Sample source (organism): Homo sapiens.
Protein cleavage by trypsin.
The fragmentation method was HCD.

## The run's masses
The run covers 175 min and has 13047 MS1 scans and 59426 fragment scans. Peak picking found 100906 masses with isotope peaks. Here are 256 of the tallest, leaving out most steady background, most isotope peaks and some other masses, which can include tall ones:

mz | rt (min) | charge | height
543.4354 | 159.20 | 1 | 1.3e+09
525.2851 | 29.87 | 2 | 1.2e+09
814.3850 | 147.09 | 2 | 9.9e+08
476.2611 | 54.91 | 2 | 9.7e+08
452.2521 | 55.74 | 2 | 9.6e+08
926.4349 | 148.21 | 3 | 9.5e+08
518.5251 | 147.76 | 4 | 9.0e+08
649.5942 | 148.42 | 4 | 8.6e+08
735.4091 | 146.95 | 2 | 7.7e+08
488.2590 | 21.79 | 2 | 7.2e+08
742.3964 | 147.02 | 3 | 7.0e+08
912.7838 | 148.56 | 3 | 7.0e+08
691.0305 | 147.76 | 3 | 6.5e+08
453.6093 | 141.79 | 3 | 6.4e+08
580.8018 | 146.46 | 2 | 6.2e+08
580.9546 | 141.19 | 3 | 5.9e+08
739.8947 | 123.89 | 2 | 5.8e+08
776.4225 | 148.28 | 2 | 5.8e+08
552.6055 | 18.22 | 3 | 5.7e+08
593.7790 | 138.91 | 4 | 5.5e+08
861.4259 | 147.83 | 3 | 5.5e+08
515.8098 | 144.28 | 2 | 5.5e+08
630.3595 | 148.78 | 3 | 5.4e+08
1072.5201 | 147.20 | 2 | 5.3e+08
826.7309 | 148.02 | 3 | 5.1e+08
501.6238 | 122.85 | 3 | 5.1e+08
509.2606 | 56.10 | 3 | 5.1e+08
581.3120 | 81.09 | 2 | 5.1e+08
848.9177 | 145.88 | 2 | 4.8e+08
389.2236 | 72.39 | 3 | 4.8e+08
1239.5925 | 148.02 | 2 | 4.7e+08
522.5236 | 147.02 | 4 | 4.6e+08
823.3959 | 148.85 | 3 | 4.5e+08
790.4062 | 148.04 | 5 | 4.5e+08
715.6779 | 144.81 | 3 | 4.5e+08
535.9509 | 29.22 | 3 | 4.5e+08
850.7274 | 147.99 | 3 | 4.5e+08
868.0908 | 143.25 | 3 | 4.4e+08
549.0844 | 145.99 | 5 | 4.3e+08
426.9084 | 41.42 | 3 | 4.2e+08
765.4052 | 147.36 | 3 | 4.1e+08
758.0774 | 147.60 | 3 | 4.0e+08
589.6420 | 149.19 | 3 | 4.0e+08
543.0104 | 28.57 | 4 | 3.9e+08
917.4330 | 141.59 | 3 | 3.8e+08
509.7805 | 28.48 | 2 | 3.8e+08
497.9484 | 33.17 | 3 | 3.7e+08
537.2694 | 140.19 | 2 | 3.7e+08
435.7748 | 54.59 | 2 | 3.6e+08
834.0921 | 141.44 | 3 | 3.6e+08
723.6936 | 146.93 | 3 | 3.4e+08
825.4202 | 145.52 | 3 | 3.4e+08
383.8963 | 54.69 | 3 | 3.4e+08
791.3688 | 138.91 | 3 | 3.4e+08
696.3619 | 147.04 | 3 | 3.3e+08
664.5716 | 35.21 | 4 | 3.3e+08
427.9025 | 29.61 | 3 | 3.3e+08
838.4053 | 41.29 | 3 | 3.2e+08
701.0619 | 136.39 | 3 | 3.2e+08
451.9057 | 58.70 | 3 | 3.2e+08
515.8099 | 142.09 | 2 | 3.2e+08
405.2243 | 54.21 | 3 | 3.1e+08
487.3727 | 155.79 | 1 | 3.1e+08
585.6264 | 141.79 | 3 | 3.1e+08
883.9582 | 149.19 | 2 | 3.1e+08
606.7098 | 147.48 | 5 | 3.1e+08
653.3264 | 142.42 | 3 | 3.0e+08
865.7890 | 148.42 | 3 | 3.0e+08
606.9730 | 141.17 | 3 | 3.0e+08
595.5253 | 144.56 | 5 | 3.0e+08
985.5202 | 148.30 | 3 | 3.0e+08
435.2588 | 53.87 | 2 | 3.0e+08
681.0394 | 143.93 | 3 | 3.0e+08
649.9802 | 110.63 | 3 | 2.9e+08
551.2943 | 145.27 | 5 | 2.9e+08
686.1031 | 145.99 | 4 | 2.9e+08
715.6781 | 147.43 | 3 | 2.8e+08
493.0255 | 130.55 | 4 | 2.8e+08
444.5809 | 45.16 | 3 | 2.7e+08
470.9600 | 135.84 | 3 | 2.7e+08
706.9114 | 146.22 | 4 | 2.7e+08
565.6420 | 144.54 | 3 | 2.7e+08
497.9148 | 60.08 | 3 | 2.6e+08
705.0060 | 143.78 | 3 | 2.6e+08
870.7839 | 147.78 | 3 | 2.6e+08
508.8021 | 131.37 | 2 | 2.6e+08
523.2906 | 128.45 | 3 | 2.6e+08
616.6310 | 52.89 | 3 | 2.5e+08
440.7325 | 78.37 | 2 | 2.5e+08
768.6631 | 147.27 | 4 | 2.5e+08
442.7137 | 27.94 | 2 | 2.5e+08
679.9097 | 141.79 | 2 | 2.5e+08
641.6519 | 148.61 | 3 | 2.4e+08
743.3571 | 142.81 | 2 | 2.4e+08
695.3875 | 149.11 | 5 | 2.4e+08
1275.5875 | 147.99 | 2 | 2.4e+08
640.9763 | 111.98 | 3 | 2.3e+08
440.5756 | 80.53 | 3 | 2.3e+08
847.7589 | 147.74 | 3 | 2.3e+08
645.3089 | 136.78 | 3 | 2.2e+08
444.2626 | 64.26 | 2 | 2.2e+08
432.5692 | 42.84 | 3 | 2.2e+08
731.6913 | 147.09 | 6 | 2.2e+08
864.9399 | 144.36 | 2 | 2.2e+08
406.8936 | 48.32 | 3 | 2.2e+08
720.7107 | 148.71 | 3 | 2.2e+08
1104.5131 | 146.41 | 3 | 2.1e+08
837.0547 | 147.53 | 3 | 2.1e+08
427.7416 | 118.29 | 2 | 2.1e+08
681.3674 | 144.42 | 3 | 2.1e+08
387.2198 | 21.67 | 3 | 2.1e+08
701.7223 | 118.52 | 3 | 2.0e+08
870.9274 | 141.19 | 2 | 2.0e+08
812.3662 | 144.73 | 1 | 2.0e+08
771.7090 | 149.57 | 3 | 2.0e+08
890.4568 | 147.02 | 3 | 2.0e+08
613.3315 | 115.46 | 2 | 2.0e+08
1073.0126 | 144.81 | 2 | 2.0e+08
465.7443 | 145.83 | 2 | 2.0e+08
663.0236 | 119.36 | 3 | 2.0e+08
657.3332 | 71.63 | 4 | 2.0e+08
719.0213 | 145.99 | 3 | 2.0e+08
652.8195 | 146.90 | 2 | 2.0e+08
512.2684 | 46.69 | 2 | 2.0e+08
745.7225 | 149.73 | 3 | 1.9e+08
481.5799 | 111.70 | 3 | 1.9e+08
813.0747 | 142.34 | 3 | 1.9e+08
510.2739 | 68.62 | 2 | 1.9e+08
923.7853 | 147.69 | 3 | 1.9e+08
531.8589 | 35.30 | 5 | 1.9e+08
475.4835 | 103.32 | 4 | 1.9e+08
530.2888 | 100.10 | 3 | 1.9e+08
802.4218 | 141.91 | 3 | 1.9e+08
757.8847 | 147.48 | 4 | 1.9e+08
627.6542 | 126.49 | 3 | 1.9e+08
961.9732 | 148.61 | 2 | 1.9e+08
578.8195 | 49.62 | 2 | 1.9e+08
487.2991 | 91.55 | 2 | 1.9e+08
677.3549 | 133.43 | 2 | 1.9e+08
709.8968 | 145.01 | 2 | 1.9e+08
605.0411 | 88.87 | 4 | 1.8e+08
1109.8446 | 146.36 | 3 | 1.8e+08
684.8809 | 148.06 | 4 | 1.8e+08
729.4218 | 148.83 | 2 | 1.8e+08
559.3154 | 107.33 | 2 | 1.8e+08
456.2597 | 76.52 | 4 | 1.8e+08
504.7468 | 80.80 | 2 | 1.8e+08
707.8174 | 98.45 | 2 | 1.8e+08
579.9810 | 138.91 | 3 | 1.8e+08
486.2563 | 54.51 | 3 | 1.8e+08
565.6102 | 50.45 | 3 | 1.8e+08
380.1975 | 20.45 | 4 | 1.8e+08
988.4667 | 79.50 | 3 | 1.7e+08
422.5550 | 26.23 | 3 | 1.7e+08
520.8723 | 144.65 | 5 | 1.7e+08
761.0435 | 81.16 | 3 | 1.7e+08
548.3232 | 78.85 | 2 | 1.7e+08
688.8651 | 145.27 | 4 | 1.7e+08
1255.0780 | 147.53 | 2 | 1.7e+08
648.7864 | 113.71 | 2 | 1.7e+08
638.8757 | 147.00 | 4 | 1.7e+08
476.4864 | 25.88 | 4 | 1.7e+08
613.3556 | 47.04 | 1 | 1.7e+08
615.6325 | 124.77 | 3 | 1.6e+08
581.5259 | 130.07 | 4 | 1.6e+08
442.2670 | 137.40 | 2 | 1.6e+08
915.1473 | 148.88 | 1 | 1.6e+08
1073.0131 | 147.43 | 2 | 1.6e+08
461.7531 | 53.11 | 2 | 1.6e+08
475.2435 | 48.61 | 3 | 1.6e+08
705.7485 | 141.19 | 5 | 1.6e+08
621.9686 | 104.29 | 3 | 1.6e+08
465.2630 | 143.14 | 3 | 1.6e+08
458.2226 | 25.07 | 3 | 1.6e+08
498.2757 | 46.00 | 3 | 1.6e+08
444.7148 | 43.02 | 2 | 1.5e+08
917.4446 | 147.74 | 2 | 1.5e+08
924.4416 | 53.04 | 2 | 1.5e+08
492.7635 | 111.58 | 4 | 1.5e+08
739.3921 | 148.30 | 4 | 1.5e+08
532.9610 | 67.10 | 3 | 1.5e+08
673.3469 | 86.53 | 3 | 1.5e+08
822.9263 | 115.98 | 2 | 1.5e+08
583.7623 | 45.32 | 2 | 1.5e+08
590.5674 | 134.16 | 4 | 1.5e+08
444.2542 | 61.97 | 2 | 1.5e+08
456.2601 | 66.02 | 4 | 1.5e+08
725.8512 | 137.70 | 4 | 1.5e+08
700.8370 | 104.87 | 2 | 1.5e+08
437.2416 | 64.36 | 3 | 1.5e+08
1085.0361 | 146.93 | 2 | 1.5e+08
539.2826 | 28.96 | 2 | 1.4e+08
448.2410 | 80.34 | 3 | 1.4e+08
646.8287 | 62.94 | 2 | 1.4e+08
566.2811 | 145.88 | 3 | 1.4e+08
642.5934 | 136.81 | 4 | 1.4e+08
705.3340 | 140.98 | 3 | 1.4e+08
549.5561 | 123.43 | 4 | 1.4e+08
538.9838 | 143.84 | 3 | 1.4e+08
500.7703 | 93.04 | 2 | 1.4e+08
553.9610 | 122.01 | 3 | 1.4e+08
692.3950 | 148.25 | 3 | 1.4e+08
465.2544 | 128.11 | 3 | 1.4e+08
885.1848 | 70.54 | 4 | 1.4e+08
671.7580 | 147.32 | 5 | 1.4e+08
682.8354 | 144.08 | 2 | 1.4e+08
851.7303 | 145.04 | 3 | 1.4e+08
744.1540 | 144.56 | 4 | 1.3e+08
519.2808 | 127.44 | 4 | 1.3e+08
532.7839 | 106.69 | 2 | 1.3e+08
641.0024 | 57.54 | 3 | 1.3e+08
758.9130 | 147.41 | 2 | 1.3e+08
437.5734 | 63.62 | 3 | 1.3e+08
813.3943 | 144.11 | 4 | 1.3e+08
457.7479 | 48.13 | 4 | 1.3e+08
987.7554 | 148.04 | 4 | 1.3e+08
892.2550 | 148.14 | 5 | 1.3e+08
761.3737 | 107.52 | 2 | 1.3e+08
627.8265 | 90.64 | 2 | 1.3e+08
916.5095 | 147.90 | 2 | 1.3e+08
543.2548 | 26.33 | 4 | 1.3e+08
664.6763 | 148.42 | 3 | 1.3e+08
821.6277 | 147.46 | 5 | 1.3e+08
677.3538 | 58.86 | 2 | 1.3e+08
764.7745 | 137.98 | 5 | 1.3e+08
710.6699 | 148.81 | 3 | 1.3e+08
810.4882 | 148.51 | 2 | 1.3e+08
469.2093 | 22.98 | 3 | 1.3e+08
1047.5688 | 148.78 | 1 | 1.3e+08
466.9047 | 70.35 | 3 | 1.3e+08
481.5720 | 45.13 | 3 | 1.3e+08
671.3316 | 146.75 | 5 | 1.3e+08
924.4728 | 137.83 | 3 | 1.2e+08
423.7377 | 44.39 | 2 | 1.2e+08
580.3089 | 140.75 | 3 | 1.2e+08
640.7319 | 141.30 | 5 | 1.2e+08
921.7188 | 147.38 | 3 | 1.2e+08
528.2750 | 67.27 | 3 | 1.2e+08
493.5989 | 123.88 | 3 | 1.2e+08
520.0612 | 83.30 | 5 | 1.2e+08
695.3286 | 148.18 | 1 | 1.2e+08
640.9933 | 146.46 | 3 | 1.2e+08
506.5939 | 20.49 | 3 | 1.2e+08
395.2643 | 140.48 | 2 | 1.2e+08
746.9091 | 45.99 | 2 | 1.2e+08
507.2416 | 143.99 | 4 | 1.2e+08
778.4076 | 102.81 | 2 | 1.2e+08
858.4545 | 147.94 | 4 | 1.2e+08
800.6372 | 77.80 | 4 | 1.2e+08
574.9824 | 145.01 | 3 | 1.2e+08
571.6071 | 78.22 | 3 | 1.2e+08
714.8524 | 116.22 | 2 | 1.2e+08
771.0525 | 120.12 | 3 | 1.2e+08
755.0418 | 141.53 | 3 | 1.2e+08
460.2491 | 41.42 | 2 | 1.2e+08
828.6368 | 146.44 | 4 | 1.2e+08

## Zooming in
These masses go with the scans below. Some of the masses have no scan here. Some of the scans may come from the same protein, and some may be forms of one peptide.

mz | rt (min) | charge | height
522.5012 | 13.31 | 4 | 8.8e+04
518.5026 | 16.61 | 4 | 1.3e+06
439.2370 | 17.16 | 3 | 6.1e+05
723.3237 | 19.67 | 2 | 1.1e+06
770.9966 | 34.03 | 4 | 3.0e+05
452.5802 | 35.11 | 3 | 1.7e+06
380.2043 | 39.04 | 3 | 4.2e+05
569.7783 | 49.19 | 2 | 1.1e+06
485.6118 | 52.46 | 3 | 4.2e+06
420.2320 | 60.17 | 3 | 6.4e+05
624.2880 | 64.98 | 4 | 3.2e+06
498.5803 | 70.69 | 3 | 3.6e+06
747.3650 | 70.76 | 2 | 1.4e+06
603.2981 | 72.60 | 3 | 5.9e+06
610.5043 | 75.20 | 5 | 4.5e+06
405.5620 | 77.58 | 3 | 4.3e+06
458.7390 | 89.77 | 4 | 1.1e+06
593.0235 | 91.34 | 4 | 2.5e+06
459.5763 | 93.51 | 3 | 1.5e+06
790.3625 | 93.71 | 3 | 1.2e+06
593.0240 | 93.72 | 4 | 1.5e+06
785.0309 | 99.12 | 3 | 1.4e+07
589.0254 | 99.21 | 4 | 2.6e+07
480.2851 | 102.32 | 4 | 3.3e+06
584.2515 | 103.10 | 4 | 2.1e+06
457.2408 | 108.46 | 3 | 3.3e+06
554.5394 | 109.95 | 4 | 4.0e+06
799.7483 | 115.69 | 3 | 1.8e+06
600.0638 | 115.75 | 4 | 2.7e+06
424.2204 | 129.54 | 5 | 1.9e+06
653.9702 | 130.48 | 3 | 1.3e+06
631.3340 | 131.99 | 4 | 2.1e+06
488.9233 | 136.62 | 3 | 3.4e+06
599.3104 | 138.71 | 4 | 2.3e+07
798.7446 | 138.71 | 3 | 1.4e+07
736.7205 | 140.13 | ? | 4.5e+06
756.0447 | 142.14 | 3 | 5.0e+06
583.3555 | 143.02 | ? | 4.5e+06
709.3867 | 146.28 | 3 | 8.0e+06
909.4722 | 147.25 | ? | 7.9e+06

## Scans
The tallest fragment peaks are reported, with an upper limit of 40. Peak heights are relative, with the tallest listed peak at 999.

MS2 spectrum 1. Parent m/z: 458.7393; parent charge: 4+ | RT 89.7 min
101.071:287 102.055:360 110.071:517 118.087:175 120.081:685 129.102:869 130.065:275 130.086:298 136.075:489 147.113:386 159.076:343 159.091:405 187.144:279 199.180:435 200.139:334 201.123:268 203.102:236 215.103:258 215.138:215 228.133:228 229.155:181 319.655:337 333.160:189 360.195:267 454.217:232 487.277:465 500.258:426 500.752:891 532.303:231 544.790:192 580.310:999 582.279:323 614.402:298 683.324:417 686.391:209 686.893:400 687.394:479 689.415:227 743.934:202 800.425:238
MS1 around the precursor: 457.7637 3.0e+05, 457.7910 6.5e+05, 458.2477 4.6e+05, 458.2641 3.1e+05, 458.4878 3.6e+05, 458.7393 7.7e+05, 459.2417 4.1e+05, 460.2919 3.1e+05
Likeliest peptide: EWRQTLQEDLQKEK picked at isotope +1
Posterior probability: 60%
Next best: something else [40%]
Ions assigned:
  500.752 y8-NH3++
  129.102 y1-H2O
  500.258 y8-H2O++
  683.324 b5-H2O
  159.091 imm. W
  147.113 y1
  102.055 a1
  582.279 b4-H2O
  130.086 y1-NH3
  101.071 imm. Q
  454.217 b3-H2O
  532.303 y4

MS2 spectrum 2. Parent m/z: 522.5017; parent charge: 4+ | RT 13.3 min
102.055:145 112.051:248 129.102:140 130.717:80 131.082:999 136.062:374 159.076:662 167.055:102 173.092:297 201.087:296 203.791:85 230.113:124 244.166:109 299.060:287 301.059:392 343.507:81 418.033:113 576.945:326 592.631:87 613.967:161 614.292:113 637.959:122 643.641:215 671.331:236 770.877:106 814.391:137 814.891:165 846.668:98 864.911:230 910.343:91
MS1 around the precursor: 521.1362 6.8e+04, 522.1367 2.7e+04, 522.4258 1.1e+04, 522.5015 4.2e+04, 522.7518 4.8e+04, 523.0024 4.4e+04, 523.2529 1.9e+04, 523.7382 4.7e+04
Likeliest peptide: SAAETSAQHAEKDNQM[+15.9949]KPK
Posterior probability: 90%
Next best: -
Ions assigned:
  131.082 a2
  159.076 b2
  576.945 y15+++
  173.092 int AE-CO
  201.087 int AE
  671.331 y11++
  864.911 y15++
  643.641 y17+++
  814.891 y14++ 13C
  102.055 imm. E
  129.102 y1-H2O
  814.391 y14++
  230.113 b3
  244.166 y2
  770.877 y13++

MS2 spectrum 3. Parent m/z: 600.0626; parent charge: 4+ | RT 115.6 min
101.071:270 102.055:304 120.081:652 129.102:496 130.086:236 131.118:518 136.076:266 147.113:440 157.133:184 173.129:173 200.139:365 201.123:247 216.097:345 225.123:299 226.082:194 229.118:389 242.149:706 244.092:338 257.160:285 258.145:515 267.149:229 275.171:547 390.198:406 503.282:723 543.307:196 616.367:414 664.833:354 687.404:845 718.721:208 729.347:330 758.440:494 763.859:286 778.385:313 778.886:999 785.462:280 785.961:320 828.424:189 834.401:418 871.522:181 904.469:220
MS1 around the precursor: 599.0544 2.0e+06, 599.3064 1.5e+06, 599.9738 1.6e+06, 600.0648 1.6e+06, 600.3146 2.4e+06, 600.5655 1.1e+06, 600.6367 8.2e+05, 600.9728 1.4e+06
Likeliest peptide: NEEDIGNKERNVQIAAILDQK
Posterior probability: 90%
Next best: -
Ions assigned:
  687.404 y6
  503.282 y4
  242.149 int QI
  275.171 y2
  258.145 y2-NH3
  129.102 y1-H2O
  758.440 y7
  147.113 y1
  616.367 y5
  390.198 y3
  229.118 int DI
  216.097 a2
  244.092 b2
  102.055 imm. E
  763.859 b13++
  257.160 y2-H2O
  101.071 imm. Q
  201.123 int DI-CO
  130.086 y1-NH3
  718.721 y19+++
  226.082 b2-H2O
  871.522 y8

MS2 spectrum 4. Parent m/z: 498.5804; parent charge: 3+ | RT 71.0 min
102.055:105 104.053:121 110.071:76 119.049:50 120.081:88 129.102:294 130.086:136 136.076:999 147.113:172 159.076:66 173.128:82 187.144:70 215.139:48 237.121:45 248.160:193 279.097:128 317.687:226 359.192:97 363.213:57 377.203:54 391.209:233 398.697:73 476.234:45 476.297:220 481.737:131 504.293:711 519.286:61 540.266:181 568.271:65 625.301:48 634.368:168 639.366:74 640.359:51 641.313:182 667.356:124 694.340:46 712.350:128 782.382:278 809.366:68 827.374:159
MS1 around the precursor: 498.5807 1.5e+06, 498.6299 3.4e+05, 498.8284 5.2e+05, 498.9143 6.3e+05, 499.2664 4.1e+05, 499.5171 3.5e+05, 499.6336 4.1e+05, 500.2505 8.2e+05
Likeliest peptide: RYALYDATYETK
Posterior probability: 99%
Next best: -
Ions assigned:
  136.076 imm. Y
  504.293 b4
  129.102 y1-H2O
  782.382 b6
  391.209 b3
  476.297 a4
  248.160 y2
  641.313 y5
  540.266 y4
  147.113 y1
  827.374 y7
  130.086 y1-NH3
  712.350 y6
  279.097 int YD
  667.356 b5
  102.055 imm. E
  359.192 y3-H2O
  809.366 y7-H2O
  363.213 a3
  377.203 y3
  694.340 y6-H2O

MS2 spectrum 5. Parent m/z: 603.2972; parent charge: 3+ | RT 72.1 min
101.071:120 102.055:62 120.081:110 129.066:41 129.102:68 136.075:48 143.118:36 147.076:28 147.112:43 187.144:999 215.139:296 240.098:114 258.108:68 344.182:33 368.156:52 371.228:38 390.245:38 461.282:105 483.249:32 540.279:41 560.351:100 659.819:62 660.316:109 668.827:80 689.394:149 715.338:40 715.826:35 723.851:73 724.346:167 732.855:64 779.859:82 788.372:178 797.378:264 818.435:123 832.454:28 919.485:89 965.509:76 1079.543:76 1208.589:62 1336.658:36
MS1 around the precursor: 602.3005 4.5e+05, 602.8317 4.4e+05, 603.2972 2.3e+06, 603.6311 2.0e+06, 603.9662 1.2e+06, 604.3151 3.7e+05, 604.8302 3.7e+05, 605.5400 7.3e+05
Likeliest peptide: TLEQQENFEEVARSK
Posterior probability: 99%
Next best: -
Ions assigned:
  187.144 a2
  215.139 b2
  797.378 y13++
  788.372 y13-H2O++
  724.346 y12-NH3++
  689.394 y6
  818.435 y7
  101.071 imm. Q
  240.098 int EQ-H2O
  120.081 imm. F
  660.316 y11-NH3++
  461.282 y4
  560.351 y5
  668.827 y11++
  965.509 y8
  1079.543 y9
  723.851 y12-H2O++
  258.108 int EQ
  129.102 y1-H2O
  732.855 y12++
  1208.589 y10
  659.819 y11-H2O++
  102.055 imm. E
  147.112 y1
  540.279 y9++
  390.245 y3
  1336.658 y11
  344.182 b3

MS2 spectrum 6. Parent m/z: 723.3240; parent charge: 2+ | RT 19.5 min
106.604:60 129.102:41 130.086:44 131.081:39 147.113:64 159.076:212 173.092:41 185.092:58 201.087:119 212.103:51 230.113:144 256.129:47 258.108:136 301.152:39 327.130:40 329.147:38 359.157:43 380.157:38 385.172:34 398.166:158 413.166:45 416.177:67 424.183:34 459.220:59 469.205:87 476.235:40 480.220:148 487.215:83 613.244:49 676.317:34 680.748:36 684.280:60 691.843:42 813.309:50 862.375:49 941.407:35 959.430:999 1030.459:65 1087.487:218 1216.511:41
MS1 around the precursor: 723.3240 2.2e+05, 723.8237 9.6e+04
Likeliest peptide: SAAEGAPGEEAEAEK
Posterior probability: 99%
Next best: -
Ions assigned:
  959.430 y9
  1087.487 y11
  159.076 b2
  398.166 b5-H2O
  480.220 y9++
  230.113 b3
  258.108 int AEG
  201.087 int AE
  469.205 b6-H2O
  487.215 b6
  416.177 b5
  1030.459 y10
  147.113 y1
  459.220 a6
  212.103 b3-H2O
  862.375 y8
  613.244 int PGEEAE
  413.166 int PGEE
  130.086 y1-NH3
  359.157 b4
  129.102 y1-H2O
  173.092 int AE-CO
  476.235 y4
  131.081 a2
  329.147 int AAEG
  676.317 y6

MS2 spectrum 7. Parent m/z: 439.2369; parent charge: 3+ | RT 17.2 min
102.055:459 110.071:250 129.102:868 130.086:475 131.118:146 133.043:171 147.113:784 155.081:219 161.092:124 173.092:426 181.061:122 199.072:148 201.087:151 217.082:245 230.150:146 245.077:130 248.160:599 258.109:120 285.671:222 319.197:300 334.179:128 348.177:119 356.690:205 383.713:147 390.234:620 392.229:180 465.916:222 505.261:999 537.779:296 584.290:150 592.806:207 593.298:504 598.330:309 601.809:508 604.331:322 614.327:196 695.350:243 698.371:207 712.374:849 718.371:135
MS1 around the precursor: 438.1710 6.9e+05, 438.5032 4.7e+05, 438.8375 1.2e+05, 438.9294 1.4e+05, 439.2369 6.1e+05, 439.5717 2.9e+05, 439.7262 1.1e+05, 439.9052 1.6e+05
Likeliest peptide: LQREANVDAATK
Posterior probability: 99%
Next best: -
Ions assigned:
  505.261 y5
  129.102 y1-H2O
  712.374 b6
  147.113 y1
  390.234 y4
  248.160 y2
  601.809 y11++
  593.298 y11-NH3++
  130.086 y1-NH3
  102.055 imm. E
  173.092 int AT
  604.331 y6
  598.330 b5
  319.197 y3
  537.779 y10++
  695.350 b6-NH3
  155.081 int AT-H2O
  592.806 y11-H2O++
  356.690 b6++
  201.087 int EA
  230.150 y2-H2O
  718.371 y7
  258.109 int DAA
  348.177 b6-NH3++

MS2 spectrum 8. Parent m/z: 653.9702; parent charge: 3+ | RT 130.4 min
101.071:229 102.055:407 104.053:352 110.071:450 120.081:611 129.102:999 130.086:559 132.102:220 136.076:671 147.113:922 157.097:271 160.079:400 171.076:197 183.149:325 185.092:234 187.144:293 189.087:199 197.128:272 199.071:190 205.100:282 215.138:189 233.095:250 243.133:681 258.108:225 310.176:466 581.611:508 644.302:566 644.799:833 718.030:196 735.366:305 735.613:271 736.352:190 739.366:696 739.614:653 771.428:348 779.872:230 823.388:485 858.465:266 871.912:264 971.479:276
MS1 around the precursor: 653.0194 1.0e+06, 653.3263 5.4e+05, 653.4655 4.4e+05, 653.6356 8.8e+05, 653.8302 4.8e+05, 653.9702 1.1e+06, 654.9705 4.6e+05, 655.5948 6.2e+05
Likeliest peptide: ESPSSDVFDHSPIDGLEK picked at isotope +1
Posterior probability: 90%
Next best: -
Ions assigned:
  129.102 y1-H2O
  147.113 y1
  120.081 imm. F
  130.086 y1-NH3
  581.611 y16+++
  823.388 y15++
  110.071 imm. H
  102.055 a1
  771.428 y7
  858.465 y8
  871.912 y16++
  779.872 y14++
  189.087 a2
  199.071 b2-H2O
  736.352 y13++

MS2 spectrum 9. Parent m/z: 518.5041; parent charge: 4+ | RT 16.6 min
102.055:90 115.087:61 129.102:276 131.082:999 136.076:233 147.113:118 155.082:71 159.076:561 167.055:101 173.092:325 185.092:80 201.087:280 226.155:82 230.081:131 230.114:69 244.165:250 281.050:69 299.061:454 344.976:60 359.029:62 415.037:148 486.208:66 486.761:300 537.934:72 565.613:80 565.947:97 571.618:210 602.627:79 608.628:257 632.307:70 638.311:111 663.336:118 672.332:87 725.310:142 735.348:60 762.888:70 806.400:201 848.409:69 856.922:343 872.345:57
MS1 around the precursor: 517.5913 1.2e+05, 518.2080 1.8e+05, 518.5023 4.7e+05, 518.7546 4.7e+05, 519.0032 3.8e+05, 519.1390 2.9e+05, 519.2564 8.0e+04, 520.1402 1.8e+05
Compared with scan 2, this peptide measures about 15.99 Da lighter. The peaks in common include scan 2's b2, b3 and y2. Shifted by that mass, divided by the ion's charge: that scan's y11++ to 663.336, y13++ to 762.888, y14++ to 806.400, y15++ to 856.922, y15+++ to 571.618.
Likeliest peptide: SAAETSAQHAEKDNQMKPK
Posterior probability: 90%
Next best: -
Ions assigned:
  131.082 a2
  159.076 b2
  856.922 y15++
  173.092 int AE-CO
  201.087 int AE
  129.102 y1-H2O
  244.165 y2
  571.618 y15+++
  806.400 y14++
  147.113 y1
  663.336 y11++
  638.311 y17+++
  102.055 imm. E
  226.155 y2-H2O
  537.934 y14+++
  762.888 y13++
  230.114 b3
  848.409 y15-NH3++

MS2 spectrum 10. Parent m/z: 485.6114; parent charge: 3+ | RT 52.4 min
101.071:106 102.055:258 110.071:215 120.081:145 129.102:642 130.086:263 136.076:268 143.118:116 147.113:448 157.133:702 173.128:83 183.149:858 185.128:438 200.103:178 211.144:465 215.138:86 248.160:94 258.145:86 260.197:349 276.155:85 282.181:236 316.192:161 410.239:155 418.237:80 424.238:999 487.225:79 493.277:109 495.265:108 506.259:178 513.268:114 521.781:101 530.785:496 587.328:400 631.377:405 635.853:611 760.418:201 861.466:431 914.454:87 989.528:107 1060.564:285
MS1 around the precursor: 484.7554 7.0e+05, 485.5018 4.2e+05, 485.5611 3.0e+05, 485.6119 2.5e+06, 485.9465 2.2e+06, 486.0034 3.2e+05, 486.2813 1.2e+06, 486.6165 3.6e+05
Likeliest peptide: LAPLAQTEGGKEIK
Posterior probability: 99%
Next best: -
Ions assigned:
  424.238 y12+++
  183.149 int PL-CO
  157.133 a2
  129.102 y1-H2O
  635.853 y12++
  530.785 y10++
  211.144 int PL
  147.113 y1
  185.128 b2
  861.466 y8
  631.377 y6
  587.328 y11++
  260.197 y2
  1060.564 y10
  130.086 y1-NH3
  102.055 imm. E
  282.181 b3
  760.418 y7
  200.103 int AQ
  316.192 y6++
  410.239 int PLAQ
  495.265 y9++
  989.528 y9
  101.071 imm. Q
  521.781 y10-H2O++
  258.145 int KE

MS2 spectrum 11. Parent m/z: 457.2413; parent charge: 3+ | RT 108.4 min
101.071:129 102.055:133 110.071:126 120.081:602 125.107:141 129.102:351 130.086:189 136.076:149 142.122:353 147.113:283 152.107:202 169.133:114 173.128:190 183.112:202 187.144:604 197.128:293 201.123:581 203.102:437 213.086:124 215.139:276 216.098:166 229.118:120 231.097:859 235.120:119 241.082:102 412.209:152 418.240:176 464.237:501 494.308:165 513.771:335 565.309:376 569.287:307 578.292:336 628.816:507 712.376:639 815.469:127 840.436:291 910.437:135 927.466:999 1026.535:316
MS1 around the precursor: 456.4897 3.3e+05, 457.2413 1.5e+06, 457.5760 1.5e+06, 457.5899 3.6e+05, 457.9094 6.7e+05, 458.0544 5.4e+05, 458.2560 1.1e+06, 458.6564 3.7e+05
Likeliest peptide: LTEVSQFFRDK
Posterior probability: 99%
Next best: -
Ions assigned:
  927.466 y7
  231.097 int TE
  712.376 y5
  187.144 a2
  120.081 imm. F
  201.123 int EV-CO
  628.816 y10++
  464.237 y7++
  203.102 int TE-CO
  565.309 y4
  129.102 y1-H2O
  578.292 y9++
  513.771 y8++
  1026.535 y8
  569.287 y9-H2O++
  197.128 b2-H2O
  840.436 y6
  147.113 y1
  215.139 b2
  130.086 y1-NH3
  418.240 y3
  216.098 int SQ
  412.209 y6-NH3++
  910.437 y7-NH3
  102.055 imm. E
  101.071 imm. Q
  213.086 int TE-H2O
  229.118 int EV

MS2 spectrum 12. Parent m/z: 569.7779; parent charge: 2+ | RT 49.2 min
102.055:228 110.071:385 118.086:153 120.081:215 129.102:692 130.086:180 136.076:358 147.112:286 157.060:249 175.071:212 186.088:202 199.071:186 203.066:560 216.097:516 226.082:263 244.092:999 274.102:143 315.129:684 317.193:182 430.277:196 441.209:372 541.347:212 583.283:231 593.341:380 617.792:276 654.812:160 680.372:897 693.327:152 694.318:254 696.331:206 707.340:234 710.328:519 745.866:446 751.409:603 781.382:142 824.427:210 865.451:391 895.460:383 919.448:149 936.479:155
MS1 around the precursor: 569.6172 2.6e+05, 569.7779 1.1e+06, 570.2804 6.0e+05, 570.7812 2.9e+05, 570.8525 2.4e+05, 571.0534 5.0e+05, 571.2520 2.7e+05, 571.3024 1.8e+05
Likeliest peptide: SDANASYLRAA
Posterior probability: 99%
Next best: -
Ions assigned:
  680.372 y6
  751.409 y7
  203.066 b2
  865.451 y8
  593.341 y5
  136.076 imm. Y
  175.071 a2
  430.277 y4
  317.193 y3
  274.102 b3

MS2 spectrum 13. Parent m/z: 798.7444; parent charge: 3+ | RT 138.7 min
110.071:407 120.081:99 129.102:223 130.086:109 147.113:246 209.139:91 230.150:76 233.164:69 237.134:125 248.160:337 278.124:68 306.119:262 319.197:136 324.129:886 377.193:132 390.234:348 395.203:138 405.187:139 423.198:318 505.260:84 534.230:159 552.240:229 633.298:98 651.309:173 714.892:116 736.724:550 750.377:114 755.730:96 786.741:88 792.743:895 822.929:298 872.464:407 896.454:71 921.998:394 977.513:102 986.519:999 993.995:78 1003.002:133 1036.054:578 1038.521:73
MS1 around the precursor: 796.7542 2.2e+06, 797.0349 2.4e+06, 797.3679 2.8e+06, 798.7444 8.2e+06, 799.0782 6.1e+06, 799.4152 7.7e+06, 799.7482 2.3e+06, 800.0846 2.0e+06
Against scan 7, this peptide measures about 1078.52 Da heavier. The peaks in common include scan 7's y1, y2, y3, y4 and y5.
Likeliest peptide: EGHVEVVSELLQREANVDAATK
Posterior probability: 99%
Next best: -
Ions assigned:
  986.519 y18++
  792.743 precursor-H2O+++
  324.129 b3
  1036.054 y19++
  736.724 y20+++
  872.464 y16++
  110.071 imm. H
  921.998 y17++
  390.234 y4
  248.160 y2
  423.198 b4
  822.929 y15++
  306.119 b3-H2O
  147.113 y1
  552.240 b5
  129.102 y1-H2O
  651.309 b6
  534.230 b5-H2O
  405.187 b4-H2O
  395.203 a4
  319.197 y3
  1003.002 b18++
  237.134 int HV
  714.892 y13++
  750.377 b7
  130.086 y1-NH3
  977.513 y18-H2O++
  633.298 b6-H2O
  755.730 y21+++
  209.139 int HV-CO
  505.260 y5
  993.995 b18-H2O++
  230.150 y2-H2O
  1038.521 b19++

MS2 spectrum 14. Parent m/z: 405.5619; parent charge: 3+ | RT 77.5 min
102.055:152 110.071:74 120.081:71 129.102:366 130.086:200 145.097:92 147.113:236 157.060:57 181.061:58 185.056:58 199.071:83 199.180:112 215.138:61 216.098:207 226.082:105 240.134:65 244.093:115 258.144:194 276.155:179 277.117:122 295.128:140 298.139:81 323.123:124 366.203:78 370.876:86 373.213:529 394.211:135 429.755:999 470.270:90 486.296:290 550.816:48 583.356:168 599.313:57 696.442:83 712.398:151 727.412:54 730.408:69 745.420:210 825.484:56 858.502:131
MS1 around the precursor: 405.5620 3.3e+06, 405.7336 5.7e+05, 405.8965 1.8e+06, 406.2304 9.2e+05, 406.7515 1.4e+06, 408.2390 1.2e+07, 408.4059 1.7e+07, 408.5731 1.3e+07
Likeliest peptide: NEIIARLEEK
Posterior probability: 99%
Next best: -
Ions assigned:
  429.755 y7++
  373.213 y6++
  129.102 y1-H2O
  486.296 y8++
  147.113 y1
  745.420 y6
  216.098 a2
  130.086 y1-NH3
  258.144 y2-H2O
  276.155 y2
  102.055 imm. E
  858.502 y7
  244.093 b2
  226.082 b2-H2O
  470.270 int ARLE
  727.412 y6-H2O
  550.816 y9++

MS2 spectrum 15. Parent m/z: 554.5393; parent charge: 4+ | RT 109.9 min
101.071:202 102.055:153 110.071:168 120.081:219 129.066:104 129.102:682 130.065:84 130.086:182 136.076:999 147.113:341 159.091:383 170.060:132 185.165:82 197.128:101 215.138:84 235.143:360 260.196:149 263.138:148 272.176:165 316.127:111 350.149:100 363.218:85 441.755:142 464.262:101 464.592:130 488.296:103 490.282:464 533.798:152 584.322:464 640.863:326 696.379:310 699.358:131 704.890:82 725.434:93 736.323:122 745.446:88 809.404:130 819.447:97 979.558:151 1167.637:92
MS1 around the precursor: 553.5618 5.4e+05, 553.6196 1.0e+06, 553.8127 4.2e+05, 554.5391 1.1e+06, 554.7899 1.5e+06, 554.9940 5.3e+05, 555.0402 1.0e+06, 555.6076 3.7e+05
Likeliest peptide: VYWETGAQITSPHDKEILK
Posterior probability: 99%
Next best: -
Ions assigned:
  136.076 imm. Y
  129.102 y1-H2O
  490.282 y8++
  584.322 y10++
  159.091 imm. W
  235.143 a2
  147.113 y1
  640.863 y11++
  696.379 y12-NH3++
  101.071 imm. Q
  130.086 y1-NH3
  110.071 imm. H
  102.055 imm. E
  533.798 y9++
  979.558 y8
  260.196 y2
  263.138 b2
  441.755 y7++
  736.323 b6
  316.127 int WE
  129.066 int GA
  197.128 int IT-H2O
  350.149 int YW
  819.447 y15++
  1167.637 y10
  745.446 y6
  215.138 int IT
  704.890 y12++

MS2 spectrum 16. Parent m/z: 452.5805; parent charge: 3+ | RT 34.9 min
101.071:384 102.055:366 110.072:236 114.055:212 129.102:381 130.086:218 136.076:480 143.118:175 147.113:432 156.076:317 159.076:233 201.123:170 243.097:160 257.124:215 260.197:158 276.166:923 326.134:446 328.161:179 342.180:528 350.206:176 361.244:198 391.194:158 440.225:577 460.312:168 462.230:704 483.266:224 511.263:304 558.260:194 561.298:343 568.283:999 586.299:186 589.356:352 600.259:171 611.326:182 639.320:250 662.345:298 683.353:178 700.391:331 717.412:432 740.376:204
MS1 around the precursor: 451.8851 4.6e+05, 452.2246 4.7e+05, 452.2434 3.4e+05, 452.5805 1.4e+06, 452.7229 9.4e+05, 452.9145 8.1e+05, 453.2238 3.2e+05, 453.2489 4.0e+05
Likeliest peptide: REPGAGAQEVTLK
Posterior probability: 99%
Next best: -
Ions assigned:
  568.283 b6
  440.225 b4
  147.113 y1
  717.412 y6
  101.071 imm. Q
  129.102 y1-H2O
  102.055 imm. E
  589.356 y5
  700.391 y6-NH3
  511.263 b5
  639.320 b7
  483.266 a5
  130.086 y1-NH3
  257.124 int GAQ
  361.244 y3
  611.326 a7
  328.161 int AGAQ
  350.206 y6-H2O++
  460.312 y4
  260.197 y2

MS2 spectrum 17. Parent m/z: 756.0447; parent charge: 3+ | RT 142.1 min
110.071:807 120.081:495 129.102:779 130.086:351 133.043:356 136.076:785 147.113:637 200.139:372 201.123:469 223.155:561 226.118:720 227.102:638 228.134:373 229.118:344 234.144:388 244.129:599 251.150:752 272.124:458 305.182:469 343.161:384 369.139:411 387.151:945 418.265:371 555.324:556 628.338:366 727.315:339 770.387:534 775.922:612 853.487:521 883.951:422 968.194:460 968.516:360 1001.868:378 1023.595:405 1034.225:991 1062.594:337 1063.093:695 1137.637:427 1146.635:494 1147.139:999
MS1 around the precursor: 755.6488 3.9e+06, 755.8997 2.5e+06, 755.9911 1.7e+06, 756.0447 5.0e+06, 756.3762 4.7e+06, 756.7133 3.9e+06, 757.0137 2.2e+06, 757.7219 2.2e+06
Likeliest peptide: N[+0.9840]GVDINIC[+57.0215]NQNGLNALHLASK
Posterior probability: 98%
Next best: -
Ions assigned:
  387.151 b4
  110.071 imm. H
  129.102 y1-H2O
  251.150 int LH
  147.113 y1
  244.129 a3
  223.155 int LH-CO
  555.324 y5
  770.387 y14++
  853.487 y8
  201.123 y4-NH3++
  305.182 y3
  272.124 b3
  1137.637 y11
  883.951 y16++
  369.139 b4-H2O
  1023.595 y10
  234.144 y2
  343.161 int DIN
  228.134 int IN
  200.139 int IN-CO
  418.265 y4
  133.043 imm. C(cam)
  130.086 y1-NH3
  229.118 int DI

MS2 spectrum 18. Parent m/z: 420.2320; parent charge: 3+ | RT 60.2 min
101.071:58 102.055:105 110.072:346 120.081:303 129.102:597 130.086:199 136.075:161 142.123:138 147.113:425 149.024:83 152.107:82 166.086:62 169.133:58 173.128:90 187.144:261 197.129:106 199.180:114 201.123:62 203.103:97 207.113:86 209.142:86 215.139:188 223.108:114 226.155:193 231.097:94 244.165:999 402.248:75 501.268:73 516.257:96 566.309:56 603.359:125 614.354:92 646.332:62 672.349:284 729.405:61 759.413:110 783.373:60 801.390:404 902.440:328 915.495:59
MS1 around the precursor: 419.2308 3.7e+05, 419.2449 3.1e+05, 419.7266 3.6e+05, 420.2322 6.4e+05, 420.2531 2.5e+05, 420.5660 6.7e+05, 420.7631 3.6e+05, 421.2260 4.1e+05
Likeliest peptide: LTEGVLMRDPK
Posterior probability: 99%
Next best: -
Ions assigned:
  244.165 y2
  129.102 y1-H2O
  147.113 y1
  187.144 a2
  130.086 y1-NH3
  226.155 y2-H2O
  215.139 b2
  759.413 y6
  197.129 b2-H2O
  102.055 imm. E
  516.257 int LMRD
  646.332 y5

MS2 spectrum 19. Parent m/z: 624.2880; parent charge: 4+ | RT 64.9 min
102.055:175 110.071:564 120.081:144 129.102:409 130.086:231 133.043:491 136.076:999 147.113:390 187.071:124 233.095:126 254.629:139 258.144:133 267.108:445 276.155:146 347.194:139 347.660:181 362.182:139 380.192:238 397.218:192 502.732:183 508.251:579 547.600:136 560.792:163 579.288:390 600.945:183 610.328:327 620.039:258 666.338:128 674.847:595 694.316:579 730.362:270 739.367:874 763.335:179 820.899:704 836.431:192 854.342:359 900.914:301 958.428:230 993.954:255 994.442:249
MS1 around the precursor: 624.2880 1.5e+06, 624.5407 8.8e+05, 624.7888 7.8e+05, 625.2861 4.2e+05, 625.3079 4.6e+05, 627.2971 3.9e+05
Likeliest peptide: HELQAN[+0.9840]C[+57.0215]YEEVKDRC[+57.0215]TLAEK
Posterior probability: 99%
Next best: -
Ions assigned:
  136.076 imm. Y
  739.367 y12++
  820.899 y13++
  674.847 y11++
  694.316 b6
  508.251 b4
  110.071 imm. H
  133.043 imm. C(cam)
  267.108 b2
  129.102 y1-H2O
  147.113 y1
  579.288 b5
  854.342 b7
  610.328 y10++
  900.914 y14++
  730.362 y12-H2O++
  993.954 y16++
  380.192 b3
  130.086 y1-NH3
  958.428 y15++
  600.945 y14+++
  347.660 b6++
  102.055 imm. E
  560.792 y9++
  276.155 y2
  254.629 b4++
  362.182 b3-H2O
  347.194 y3
  547.600 y13+++
  258.144 y2-H2O
  666.338 y11-NH3++
  187.071 int AN[+0.9840]

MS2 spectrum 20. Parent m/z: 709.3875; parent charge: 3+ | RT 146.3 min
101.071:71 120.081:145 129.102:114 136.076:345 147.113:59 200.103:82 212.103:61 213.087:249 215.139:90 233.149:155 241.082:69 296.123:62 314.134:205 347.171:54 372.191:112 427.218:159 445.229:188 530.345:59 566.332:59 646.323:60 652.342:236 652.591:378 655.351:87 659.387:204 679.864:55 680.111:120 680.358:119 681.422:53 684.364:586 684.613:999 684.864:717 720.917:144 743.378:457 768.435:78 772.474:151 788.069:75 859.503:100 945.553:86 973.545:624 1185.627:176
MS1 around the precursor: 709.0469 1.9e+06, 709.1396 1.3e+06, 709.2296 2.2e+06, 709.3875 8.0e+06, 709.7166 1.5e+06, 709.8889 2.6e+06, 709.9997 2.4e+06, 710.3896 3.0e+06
Likeliest peptide: RGELAQLVIDLNNQMQRK
Posterior probability: 60%
Next best: something else [40%]
Ions assigned:
  129.102 y1-H2O
  655.351 b6
  768.435 b7
  101.071 imm. Q
  147.113 y1
  679.864 y11++

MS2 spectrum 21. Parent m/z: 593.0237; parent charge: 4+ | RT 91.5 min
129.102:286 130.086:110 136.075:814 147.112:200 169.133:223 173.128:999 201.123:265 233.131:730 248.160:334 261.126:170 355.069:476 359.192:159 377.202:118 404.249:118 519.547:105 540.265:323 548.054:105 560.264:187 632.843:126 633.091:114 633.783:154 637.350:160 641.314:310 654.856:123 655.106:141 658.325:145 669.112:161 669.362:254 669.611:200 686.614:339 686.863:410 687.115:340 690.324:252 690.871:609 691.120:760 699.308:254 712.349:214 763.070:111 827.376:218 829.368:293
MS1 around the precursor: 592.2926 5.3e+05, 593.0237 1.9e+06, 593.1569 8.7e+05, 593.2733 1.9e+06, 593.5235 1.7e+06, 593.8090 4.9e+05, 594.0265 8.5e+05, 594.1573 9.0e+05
Against scan 4, this peptide measures about 875.35 Da heavier. Recurring here: scan 4's y1, y2, y3, y4, y5, y6 and y7.
Likeliest peptide: M[+15.9949]LPDKDC[+57.0215]RYALYDATYETK
Posterior probability: 99%
Next best: -
Ions assigned:
  136.075 imm. Y
  233.131 a2
  248.160 y2
  540.265 y4
  641.314 y5
  829.368 b13++
  129.102 y1-H2O
  690.324 b11++
  827.376 y7
  712.349 y6
  147.112 y1
  560.264 int KDC[+57.0215]R
  261.126 b2
  359.192 y3-H2O
  633.783 b10++
  377.202 y3
  130.086 y1-NH3

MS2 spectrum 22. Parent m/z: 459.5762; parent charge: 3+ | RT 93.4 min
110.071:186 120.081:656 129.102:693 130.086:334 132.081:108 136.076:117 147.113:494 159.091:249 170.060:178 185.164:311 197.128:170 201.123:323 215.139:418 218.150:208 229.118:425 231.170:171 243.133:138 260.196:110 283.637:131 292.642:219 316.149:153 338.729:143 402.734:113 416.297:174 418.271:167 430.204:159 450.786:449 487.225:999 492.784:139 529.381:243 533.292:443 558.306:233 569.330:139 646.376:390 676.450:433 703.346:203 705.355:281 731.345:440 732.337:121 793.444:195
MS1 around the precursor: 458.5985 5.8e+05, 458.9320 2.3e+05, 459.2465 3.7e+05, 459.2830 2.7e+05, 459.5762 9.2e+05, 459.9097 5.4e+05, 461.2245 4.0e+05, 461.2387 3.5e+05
Likeliest peptide: TRGDGPFLDSLAK
Posterior probability: 99%
Next best: -
Ions assigned:
  487.225 b5
  129.102 y1-H2O
  120.081 imm. F
  147.113 y1
  533.292 y5
  731.345 b7
  229.118 int LD
  646.376 y6
  130.086 y1-NH3
  201.123 y2-NH3
  292.642 b6++
  218.150 y2
  703.346 a7
  793.444 y7
  430.204 b4
  316.149 int LDS
  283.637 b6-H2O++

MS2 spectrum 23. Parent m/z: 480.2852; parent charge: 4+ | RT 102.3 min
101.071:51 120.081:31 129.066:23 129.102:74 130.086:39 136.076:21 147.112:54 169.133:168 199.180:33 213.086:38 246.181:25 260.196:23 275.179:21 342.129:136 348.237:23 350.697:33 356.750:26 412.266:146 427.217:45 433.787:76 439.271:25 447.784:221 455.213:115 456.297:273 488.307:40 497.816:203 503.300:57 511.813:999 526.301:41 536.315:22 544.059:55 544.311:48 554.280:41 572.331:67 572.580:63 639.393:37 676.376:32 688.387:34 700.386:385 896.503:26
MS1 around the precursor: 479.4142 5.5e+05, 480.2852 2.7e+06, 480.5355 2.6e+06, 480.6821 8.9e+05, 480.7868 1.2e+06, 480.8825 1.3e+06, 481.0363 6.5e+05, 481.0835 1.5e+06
Likeliest peptide: RIRVGLQAQPVPDEIVK
Posterior probability: 99%
Next best: -
Ions assigned:
  511.813 b9++
  700.386 y6
  447.784 b8++
  412.266 b7++
  342.129 int PDE
  455.213 int PDEI
  129.102 y1-H2O
  503.300 b9-NH3++
  147.112 y1
  101.071 imm. Q
  554.280 int PDEIV
  488.307 y4
  130.086 y1-NH3
  213.086 int PD
  688.387 y13-H2O++
  350.697 y6++
  896.503 y8
  439.271 b12+++
  246.181 y2
  348.237 b6++
  275.179 b7+++

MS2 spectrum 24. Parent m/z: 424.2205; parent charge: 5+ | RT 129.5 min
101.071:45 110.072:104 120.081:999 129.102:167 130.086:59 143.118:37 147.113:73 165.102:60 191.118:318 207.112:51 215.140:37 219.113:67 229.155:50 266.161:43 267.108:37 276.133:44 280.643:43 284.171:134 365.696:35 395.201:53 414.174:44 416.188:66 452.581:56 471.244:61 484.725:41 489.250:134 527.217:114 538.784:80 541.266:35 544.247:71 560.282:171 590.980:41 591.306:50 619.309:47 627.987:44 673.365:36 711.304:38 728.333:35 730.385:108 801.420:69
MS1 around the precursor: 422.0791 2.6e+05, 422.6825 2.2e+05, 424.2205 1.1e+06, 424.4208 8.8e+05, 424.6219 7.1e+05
Likeliest peptide: AFQSGRDPSKELAGLFEHK
Posterior probability: 99%
Next best: -
Ions assigned:
  120.081 imm. F
  191.118 a2
  560.282 y4
  129.102 y1-H2O
  284.171 y2
  730.385 y6
  110.072 imm. H
  147.113 y1
  801.420 y7
  219.113 b2
  416.188 b4-H2O
  130.086 y1-NH3
  452.581 y12+++
  395.201 y3-H2O
  207.112 y3++
  101.071 imm. Q
  276.133 int FQ
  414.174 int FEH
  280.643 y4++
  266.161 y2-H2O
  590.980 y16+++
  267.108 int EH
  673.365 y5
  365.696 y6++

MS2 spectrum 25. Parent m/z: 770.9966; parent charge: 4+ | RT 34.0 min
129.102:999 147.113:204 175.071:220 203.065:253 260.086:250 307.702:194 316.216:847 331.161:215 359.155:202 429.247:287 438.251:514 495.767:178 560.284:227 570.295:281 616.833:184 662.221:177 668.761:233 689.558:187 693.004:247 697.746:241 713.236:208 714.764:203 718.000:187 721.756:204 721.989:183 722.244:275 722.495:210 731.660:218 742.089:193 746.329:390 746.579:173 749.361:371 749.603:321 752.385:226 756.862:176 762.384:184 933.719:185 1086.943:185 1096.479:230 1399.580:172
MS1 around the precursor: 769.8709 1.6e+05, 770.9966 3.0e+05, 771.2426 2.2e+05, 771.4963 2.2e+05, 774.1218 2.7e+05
Likeliest peptide: not identified

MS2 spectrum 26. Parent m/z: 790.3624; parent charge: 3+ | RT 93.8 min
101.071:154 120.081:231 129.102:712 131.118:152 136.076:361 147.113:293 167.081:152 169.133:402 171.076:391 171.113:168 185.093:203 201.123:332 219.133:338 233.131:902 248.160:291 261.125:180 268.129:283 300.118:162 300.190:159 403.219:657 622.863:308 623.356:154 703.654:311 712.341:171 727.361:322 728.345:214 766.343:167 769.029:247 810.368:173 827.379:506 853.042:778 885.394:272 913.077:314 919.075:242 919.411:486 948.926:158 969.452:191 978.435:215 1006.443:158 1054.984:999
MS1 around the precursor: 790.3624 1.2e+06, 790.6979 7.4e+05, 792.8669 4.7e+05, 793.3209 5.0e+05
The same neutral mass as scan 21, at another charge, but 2 min later. Shared peaks include that scan's b2, y1, y2, y6 and y7.
Likeliest peptide: M[+15.9949]LPDKDC[+57.0215]RYALYDATYETK
Posterior probability: 90%
Next best: -
Ions assigned:
  1054.984 y17++
  233.131 a2
  129.102 y1-H2O
  827.379 y7
  136.076 imm. Y
  703.654 y17+++
  147.113 y1
  248.160 y2
  769.029 precursor-CH4SO+++
  261.125 b2
  712.341 y6
  948.926 y15++
  1006.443 y16++

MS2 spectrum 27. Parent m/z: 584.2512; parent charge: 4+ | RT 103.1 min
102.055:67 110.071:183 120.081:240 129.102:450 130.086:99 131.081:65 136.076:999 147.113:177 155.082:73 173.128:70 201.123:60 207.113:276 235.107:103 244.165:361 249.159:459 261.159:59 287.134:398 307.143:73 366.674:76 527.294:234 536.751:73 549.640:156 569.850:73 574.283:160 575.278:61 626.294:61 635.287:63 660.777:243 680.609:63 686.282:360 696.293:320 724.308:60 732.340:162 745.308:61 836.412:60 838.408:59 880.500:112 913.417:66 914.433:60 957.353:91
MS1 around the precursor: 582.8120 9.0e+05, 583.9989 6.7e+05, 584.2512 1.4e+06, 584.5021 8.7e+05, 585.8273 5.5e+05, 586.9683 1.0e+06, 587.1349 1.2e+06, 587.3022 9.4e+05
Likeliest peptide: YISFEERQWHNDC[+57.0215]FNC[+57.0215]K picked at isotope +1
Posterior probability: 85%
Next best: something else [15%]
Ions assigned:
  136.076 imm. Y
  249.159 a2
  129.102 y1-H2O
  686.282 y15+++
  120.081 imm. F
  110.071 imm. H
  147.113 y1
  130.086 y1-NH3
  957.353 y7
  307.143 y2
  102.055 imm. E

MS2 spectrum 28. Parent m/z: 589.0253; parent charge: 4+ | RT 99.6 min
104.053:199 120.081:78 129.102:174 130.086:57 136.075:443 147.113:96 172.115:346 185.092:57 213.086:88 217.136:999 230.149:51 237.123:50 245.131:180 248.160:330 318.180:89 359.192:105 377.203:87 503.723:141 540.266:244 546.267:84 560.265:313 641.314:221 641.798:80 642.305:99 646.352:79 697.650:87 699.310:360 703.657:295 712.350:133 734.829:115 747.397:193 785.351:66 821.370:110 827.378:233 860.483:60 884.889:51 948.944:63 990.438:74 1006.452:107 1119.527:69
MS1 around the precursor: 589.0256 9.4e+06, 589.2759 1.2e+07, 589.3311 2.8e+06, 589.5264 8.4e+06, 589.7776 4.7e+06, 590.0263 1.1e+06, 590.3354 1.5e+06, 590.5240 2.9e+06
Relative to scan 26, the neutral mass is about 15.99 Da lighter. Shared peaks include scan 26's y1, y2, y6, y7, y15++, y16++ and y17+++. Shifted by that mass: that scan's b2 to 245.131.
Likeliest peptide: MLPDKDC[+57.0215]RYALYDATYETK
Posterior probability: 99%
Next best: -
Ions assigned:
  217.136 a2
  136.075 imm. Y
  248.160 y2
  703.657 y17+++
  540.266 y4
  827.378 y7
  641.314 y5
  104.053 imm. M
  245.131 b2
  129.102 y1-H2O
  712.350 y6
  821.370 b13++
  1006.452 y16++
  359.192 y3-H2O
  147.113 y1
  213.086 int PD
  377.203 y3
  990.438 y8
  948.944 y15++
  185.092 int PD-CO
  130.086 y1-NH3
  230.149 y2-H2O
  884.889 y14++

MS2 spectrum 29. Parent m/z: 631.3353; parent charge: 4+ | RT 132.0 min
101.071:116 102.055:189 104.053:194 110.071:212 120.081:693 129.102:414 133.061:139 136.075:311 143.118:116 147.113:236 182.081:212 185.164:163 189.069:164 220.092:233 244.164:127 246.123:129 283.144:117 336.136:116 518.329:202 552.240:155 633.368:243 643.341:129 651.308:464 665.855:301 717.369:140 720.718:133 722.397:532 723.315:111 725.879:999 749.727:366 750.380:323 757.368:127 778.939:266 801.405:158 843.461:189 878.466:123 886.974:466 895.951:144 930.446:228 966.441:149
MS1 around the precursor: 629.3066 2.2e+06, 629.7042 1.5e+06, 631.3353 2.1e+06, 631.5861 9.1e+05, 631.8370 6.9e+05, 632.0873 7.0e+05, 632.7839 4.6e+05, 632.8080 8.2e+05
Relative to scan 13, the neutral mass is about 128.10 Da heavier. Recurring here: that scan's b5, b6, b7 and y1. Shifted by that mass, divided by the ion's charge: that scan's y4 to 518.329 (y5 here), y13++ to 778.939 (y14++ here), y15++ to 886.974 (y16++ here).
Likeliest peptide: EGHVEVVSELLQREANVDAATKK
Posterior probability: 99%
Next best: -
Ions assigned:
  722.397 y13++
  886.974 y16++
  651.308 b6
  129.102 y1-H2O
  750.380 b7
  665.855 y12++
  778.939 y14++
  147.113 y1
  110.071 imm. H
  518.329 y5
  102.055 a1
  843.461 y15++
  552.240 b5
  966.441 b9
  895.951 b16++
  878.466 y16-NH3++
  101.071 imm. Q

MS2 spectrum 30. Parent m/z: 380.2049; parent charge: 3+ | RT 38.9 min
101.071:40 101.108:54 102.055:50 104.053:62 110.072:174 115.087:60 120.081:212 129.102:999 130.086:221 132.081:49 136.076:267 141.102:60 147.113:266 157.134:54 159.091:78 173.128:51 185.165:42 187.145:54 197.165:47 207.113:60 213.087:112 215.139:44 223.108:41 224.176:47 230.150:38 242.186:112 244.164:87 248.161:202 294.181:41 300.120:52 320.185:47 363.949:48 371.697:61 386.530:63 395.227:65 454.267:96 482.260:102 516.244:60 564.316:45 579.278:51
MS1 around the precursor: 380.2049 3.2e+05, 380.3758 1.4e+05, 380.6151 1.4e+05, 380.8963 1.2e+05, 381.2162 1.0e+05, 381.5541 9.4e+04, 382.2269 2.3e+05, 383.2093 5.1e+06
Likeliest peptide: KLPDSNSFTK picked at isotope +2
Posterior probability: 99%
Next best: -
Ions assigned:
  129.102 y1-H2O
  147.113 y1
  130.086 y1-NH3
  120.081 imm. F
  248.161 y2
  242.186 b2
  482.260 y4
  454.267 b4
  395.227 y3
  101.108 a1
  300.120 int PDS
  579.278 y5-NH3
  224.176 b2-H2O
  230.150 y2-H2O

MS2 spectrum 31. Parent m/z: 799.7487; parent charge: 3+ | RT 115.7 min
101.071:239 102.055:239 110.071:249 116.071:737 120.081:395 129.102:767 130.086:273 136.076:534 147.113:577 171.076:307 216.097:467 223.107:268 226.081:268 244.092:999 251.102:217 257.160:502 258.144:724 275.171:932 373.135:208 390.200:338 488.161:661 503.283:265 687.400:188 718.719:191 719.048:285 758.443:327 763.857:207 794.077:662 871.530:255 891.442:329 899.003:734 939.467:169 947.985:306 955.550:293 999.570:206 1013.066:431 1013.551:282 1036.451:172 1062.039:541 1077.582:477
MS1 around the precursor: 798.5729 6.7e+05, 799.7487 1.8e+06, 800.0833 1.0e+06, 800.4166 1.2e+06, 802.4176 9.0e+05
Same neutral mass as scan 3, in a different charge state and at about the same time. Recurring here: that scan's y1, y2, y3, y4, y6, y7, y8 and y19+++.
Likeliest peptide: NEEDIGNKERNVQIAAILDQK
Posterior probability: 99%
Next best: -
Ions assigned:
  244.092 b2
  275.171 y2
  129.102 y1-H2O
  899.003 y16++
  258.144 y2-NH3
  794.077 precursor-NH3+++
  488.161 b4
  147.113 y1
  1062.039 b19++
  257.160 y2-H2O
  1077.582 y19++
  216.097 a2
  1013.066 y18++
  390.200 y3
  891.442 b16++
  758.443 y7
  947.985 b17++
  955.550 y17++
  719.048 y19+++ 13C
  130.086 y1-NH3
  226.081 b2-H2O
  503.283 y4
  871.530 y8
  101.071 imm. Q
  102.055 imm. E
  373.135 b3
  763.857 b13++
  999.570 y9
  718.719 y19+++
  687.400 y6
  939.467 b17-NH3++

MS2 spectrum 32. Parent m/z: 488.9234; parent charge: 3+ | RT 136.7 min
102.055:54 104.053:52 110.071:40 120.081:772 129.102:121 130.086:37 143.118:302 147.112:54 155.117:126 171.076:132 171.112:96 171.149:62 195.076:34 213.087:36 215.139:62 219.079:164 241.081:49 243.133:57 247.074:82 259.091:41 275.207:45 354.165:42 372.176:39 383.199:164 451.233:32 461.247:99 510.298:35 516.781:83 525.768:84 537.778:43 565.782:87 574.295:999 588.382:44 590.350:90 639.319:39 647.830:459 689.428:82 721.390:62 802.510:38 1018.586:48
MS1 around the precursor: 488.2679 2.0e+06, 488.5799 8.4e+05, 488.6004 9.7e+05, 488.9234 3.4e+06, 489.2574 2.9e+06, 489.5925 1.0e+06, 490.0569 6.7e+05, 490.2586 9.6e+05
Likeliest peptide: GLFPENFTRRLD
Posterior probability: 90%
Next best: -
Ions assigned:
  574.295 y9++
  120.081 imm. F
  647.830 y10++
  143.118 a2
  383.199 y9+++
  461.247 y7++
  171.112 b2
  565.782 y9-NH3++
  525.768 y8++
  102.055 imm. E
  639.319 y10-NH3++

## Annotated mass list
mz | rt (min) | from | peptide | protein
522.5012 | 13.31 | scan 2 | SAAETSAQHAEKDNQM[+15.9949]KPK | ANK3
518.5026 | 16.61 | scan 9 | SAAETSAQHAEKDNQMKPK | ANK3
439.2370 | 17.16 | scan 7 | LQREANVDAATK | ANK3
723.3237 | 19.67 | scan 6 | SAAEGAPGEEAEAEK | AMPH
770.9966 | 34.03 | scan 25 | no label | -
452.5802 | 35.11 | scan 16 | REPGAGAQEVTLK | FAM171A1
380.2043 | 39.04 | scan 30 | KLPDSNSFTK picked at isotope +2 | ANK3
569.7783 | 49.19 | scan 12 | SDANASYLRAA | ANK3
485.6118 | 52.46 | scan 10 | LAPLAQTEGGKEIK | ANK3
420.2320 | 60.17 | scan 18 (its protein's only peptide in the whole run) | LTEGVLMRDPK | RNF31 (rests on one peptide)
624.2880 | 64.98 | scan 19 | HELQAN[+0.9840]C[+57.0215]YEEVKDRC[+57.0215]TLAEK | CFL1
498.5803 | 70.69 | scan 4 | RYALYDATYETK | CFL1 (or a close relative)
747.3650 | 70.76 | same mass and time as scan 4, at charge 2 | RYALYDATYETK | CFL1 (or a close relative)
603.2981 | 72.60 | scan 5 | TLEQQENFEEVARSK | ANK3
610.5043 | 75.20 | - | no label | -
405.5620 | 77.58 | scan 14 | NEIIARLEEK | RUFY2
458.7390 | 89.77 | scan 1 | EWRQTLQEDLQKEK picked at isotope +1 (uncertain) | RUFY2, if the peptide is right
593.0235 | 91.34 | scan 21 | M[+15.9949]LPDKDC[+57.0215]RYALYDATYETK | CFL1
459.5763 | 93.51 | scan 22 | TRGDGPFLDSLAK | ARPIN
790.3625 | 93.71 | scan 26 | M[+15.9949]LPDKDC[+57.0215]RYALYDATYETK | CFL1
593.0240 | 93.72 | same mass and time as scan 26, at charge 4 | M[+15.9949]LPDKDC[+57.0215]RYALYDATYETK | CFL1
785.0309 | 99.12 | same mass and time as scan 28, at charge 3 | MLPDKDC[+57.0215]RYALYDATYETK | CFL1
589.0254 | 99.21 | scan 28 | MLPDKDC[+57.0215]RYALYDATYETK | CFL1
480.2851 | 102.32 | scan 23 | RIRVGLQAQPVPDEIVK | ANK3
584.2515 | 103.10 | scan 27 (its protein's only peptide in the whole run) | YISFEERQWHNDC[+57.0215]FNC[+57.0215]K picked at isotope +1 | FHL2 (rests on one peptide)
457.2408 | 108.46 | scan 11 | LTEVSQFFRDK | ANK3
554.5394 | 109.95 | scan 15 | VYWETGAQITSPHDKEILK | PGM2L1
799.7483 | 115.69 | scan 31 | NEEDIGNKERNVQIAAILDQK | RUFY2
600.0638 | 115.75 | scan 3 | NEEDIGNKERNVQIAAILDQK | RUFY2
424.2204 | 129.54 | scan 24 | AFQSGRDPSKELAGLFEHK | ANK3
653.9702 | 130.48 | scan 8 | ESPSSDVFDHSPIDGLEK picked at isotope +1 | ANK3
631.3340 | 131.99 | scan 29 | EGHVEVVSELLQREANVDAATKK | ANK3
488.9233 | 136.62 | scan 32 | GLFPENFTRRLD | AMPH
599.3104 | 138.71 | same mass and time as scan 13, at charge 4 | EGHVEVVSELLQREANVDAATK | ANK3
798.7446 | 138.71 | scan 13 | EGHVEVVSELLQREANVDAATK | ANK3
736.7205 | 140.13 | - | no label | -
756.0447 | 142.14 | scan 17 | N[+0.9840]GVDINIC[+57.0215]NQNGLNALHLASK | ANK3
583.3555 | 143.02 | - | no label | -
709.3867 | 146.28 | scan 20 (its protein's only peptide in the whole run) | RGELAQLVIDLNNQMQRK (uncertain) | ATG16L1, if the peptide is right (rests on one peptide)
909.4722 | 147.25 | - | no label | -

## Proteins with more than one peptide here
- Scans 2, 5, 7, 8, 9, 10, 11, 12, 13, 17, 23, 24, 29 and 30: 13 peptides of Ankyrin-3 (ANK3, Q12955). These scans cover residues 39-49, 63-106, 1174-1190, 1341-1355, 1838-1847, 2279-2297, 2307-2325, 2588-2598 and 3059-3090 of its 4377 residues.
- Scans 3, 14 and 31: 2 peptides of RUN and FYVE domain-containing protein 2 (RUFY2, Q8WXA3). These scans cover residues 186-206 and 379-388 of its 606 residues. Scan 1 may belong here too.
- Scans 4, 19, 21, 26 and 28: 3 peptides of Cofilin-1 (CFL1, P23528). These scans cover residues 74-92 and 133-152 of its 166 residues. 1 of the peptides could also come from a close relative.
- Scans 6 and 32: 2 peptides of Amphiphysin (AMPH, P49418). These scans cover residues 482-496 and 684-695 of its 695 residues.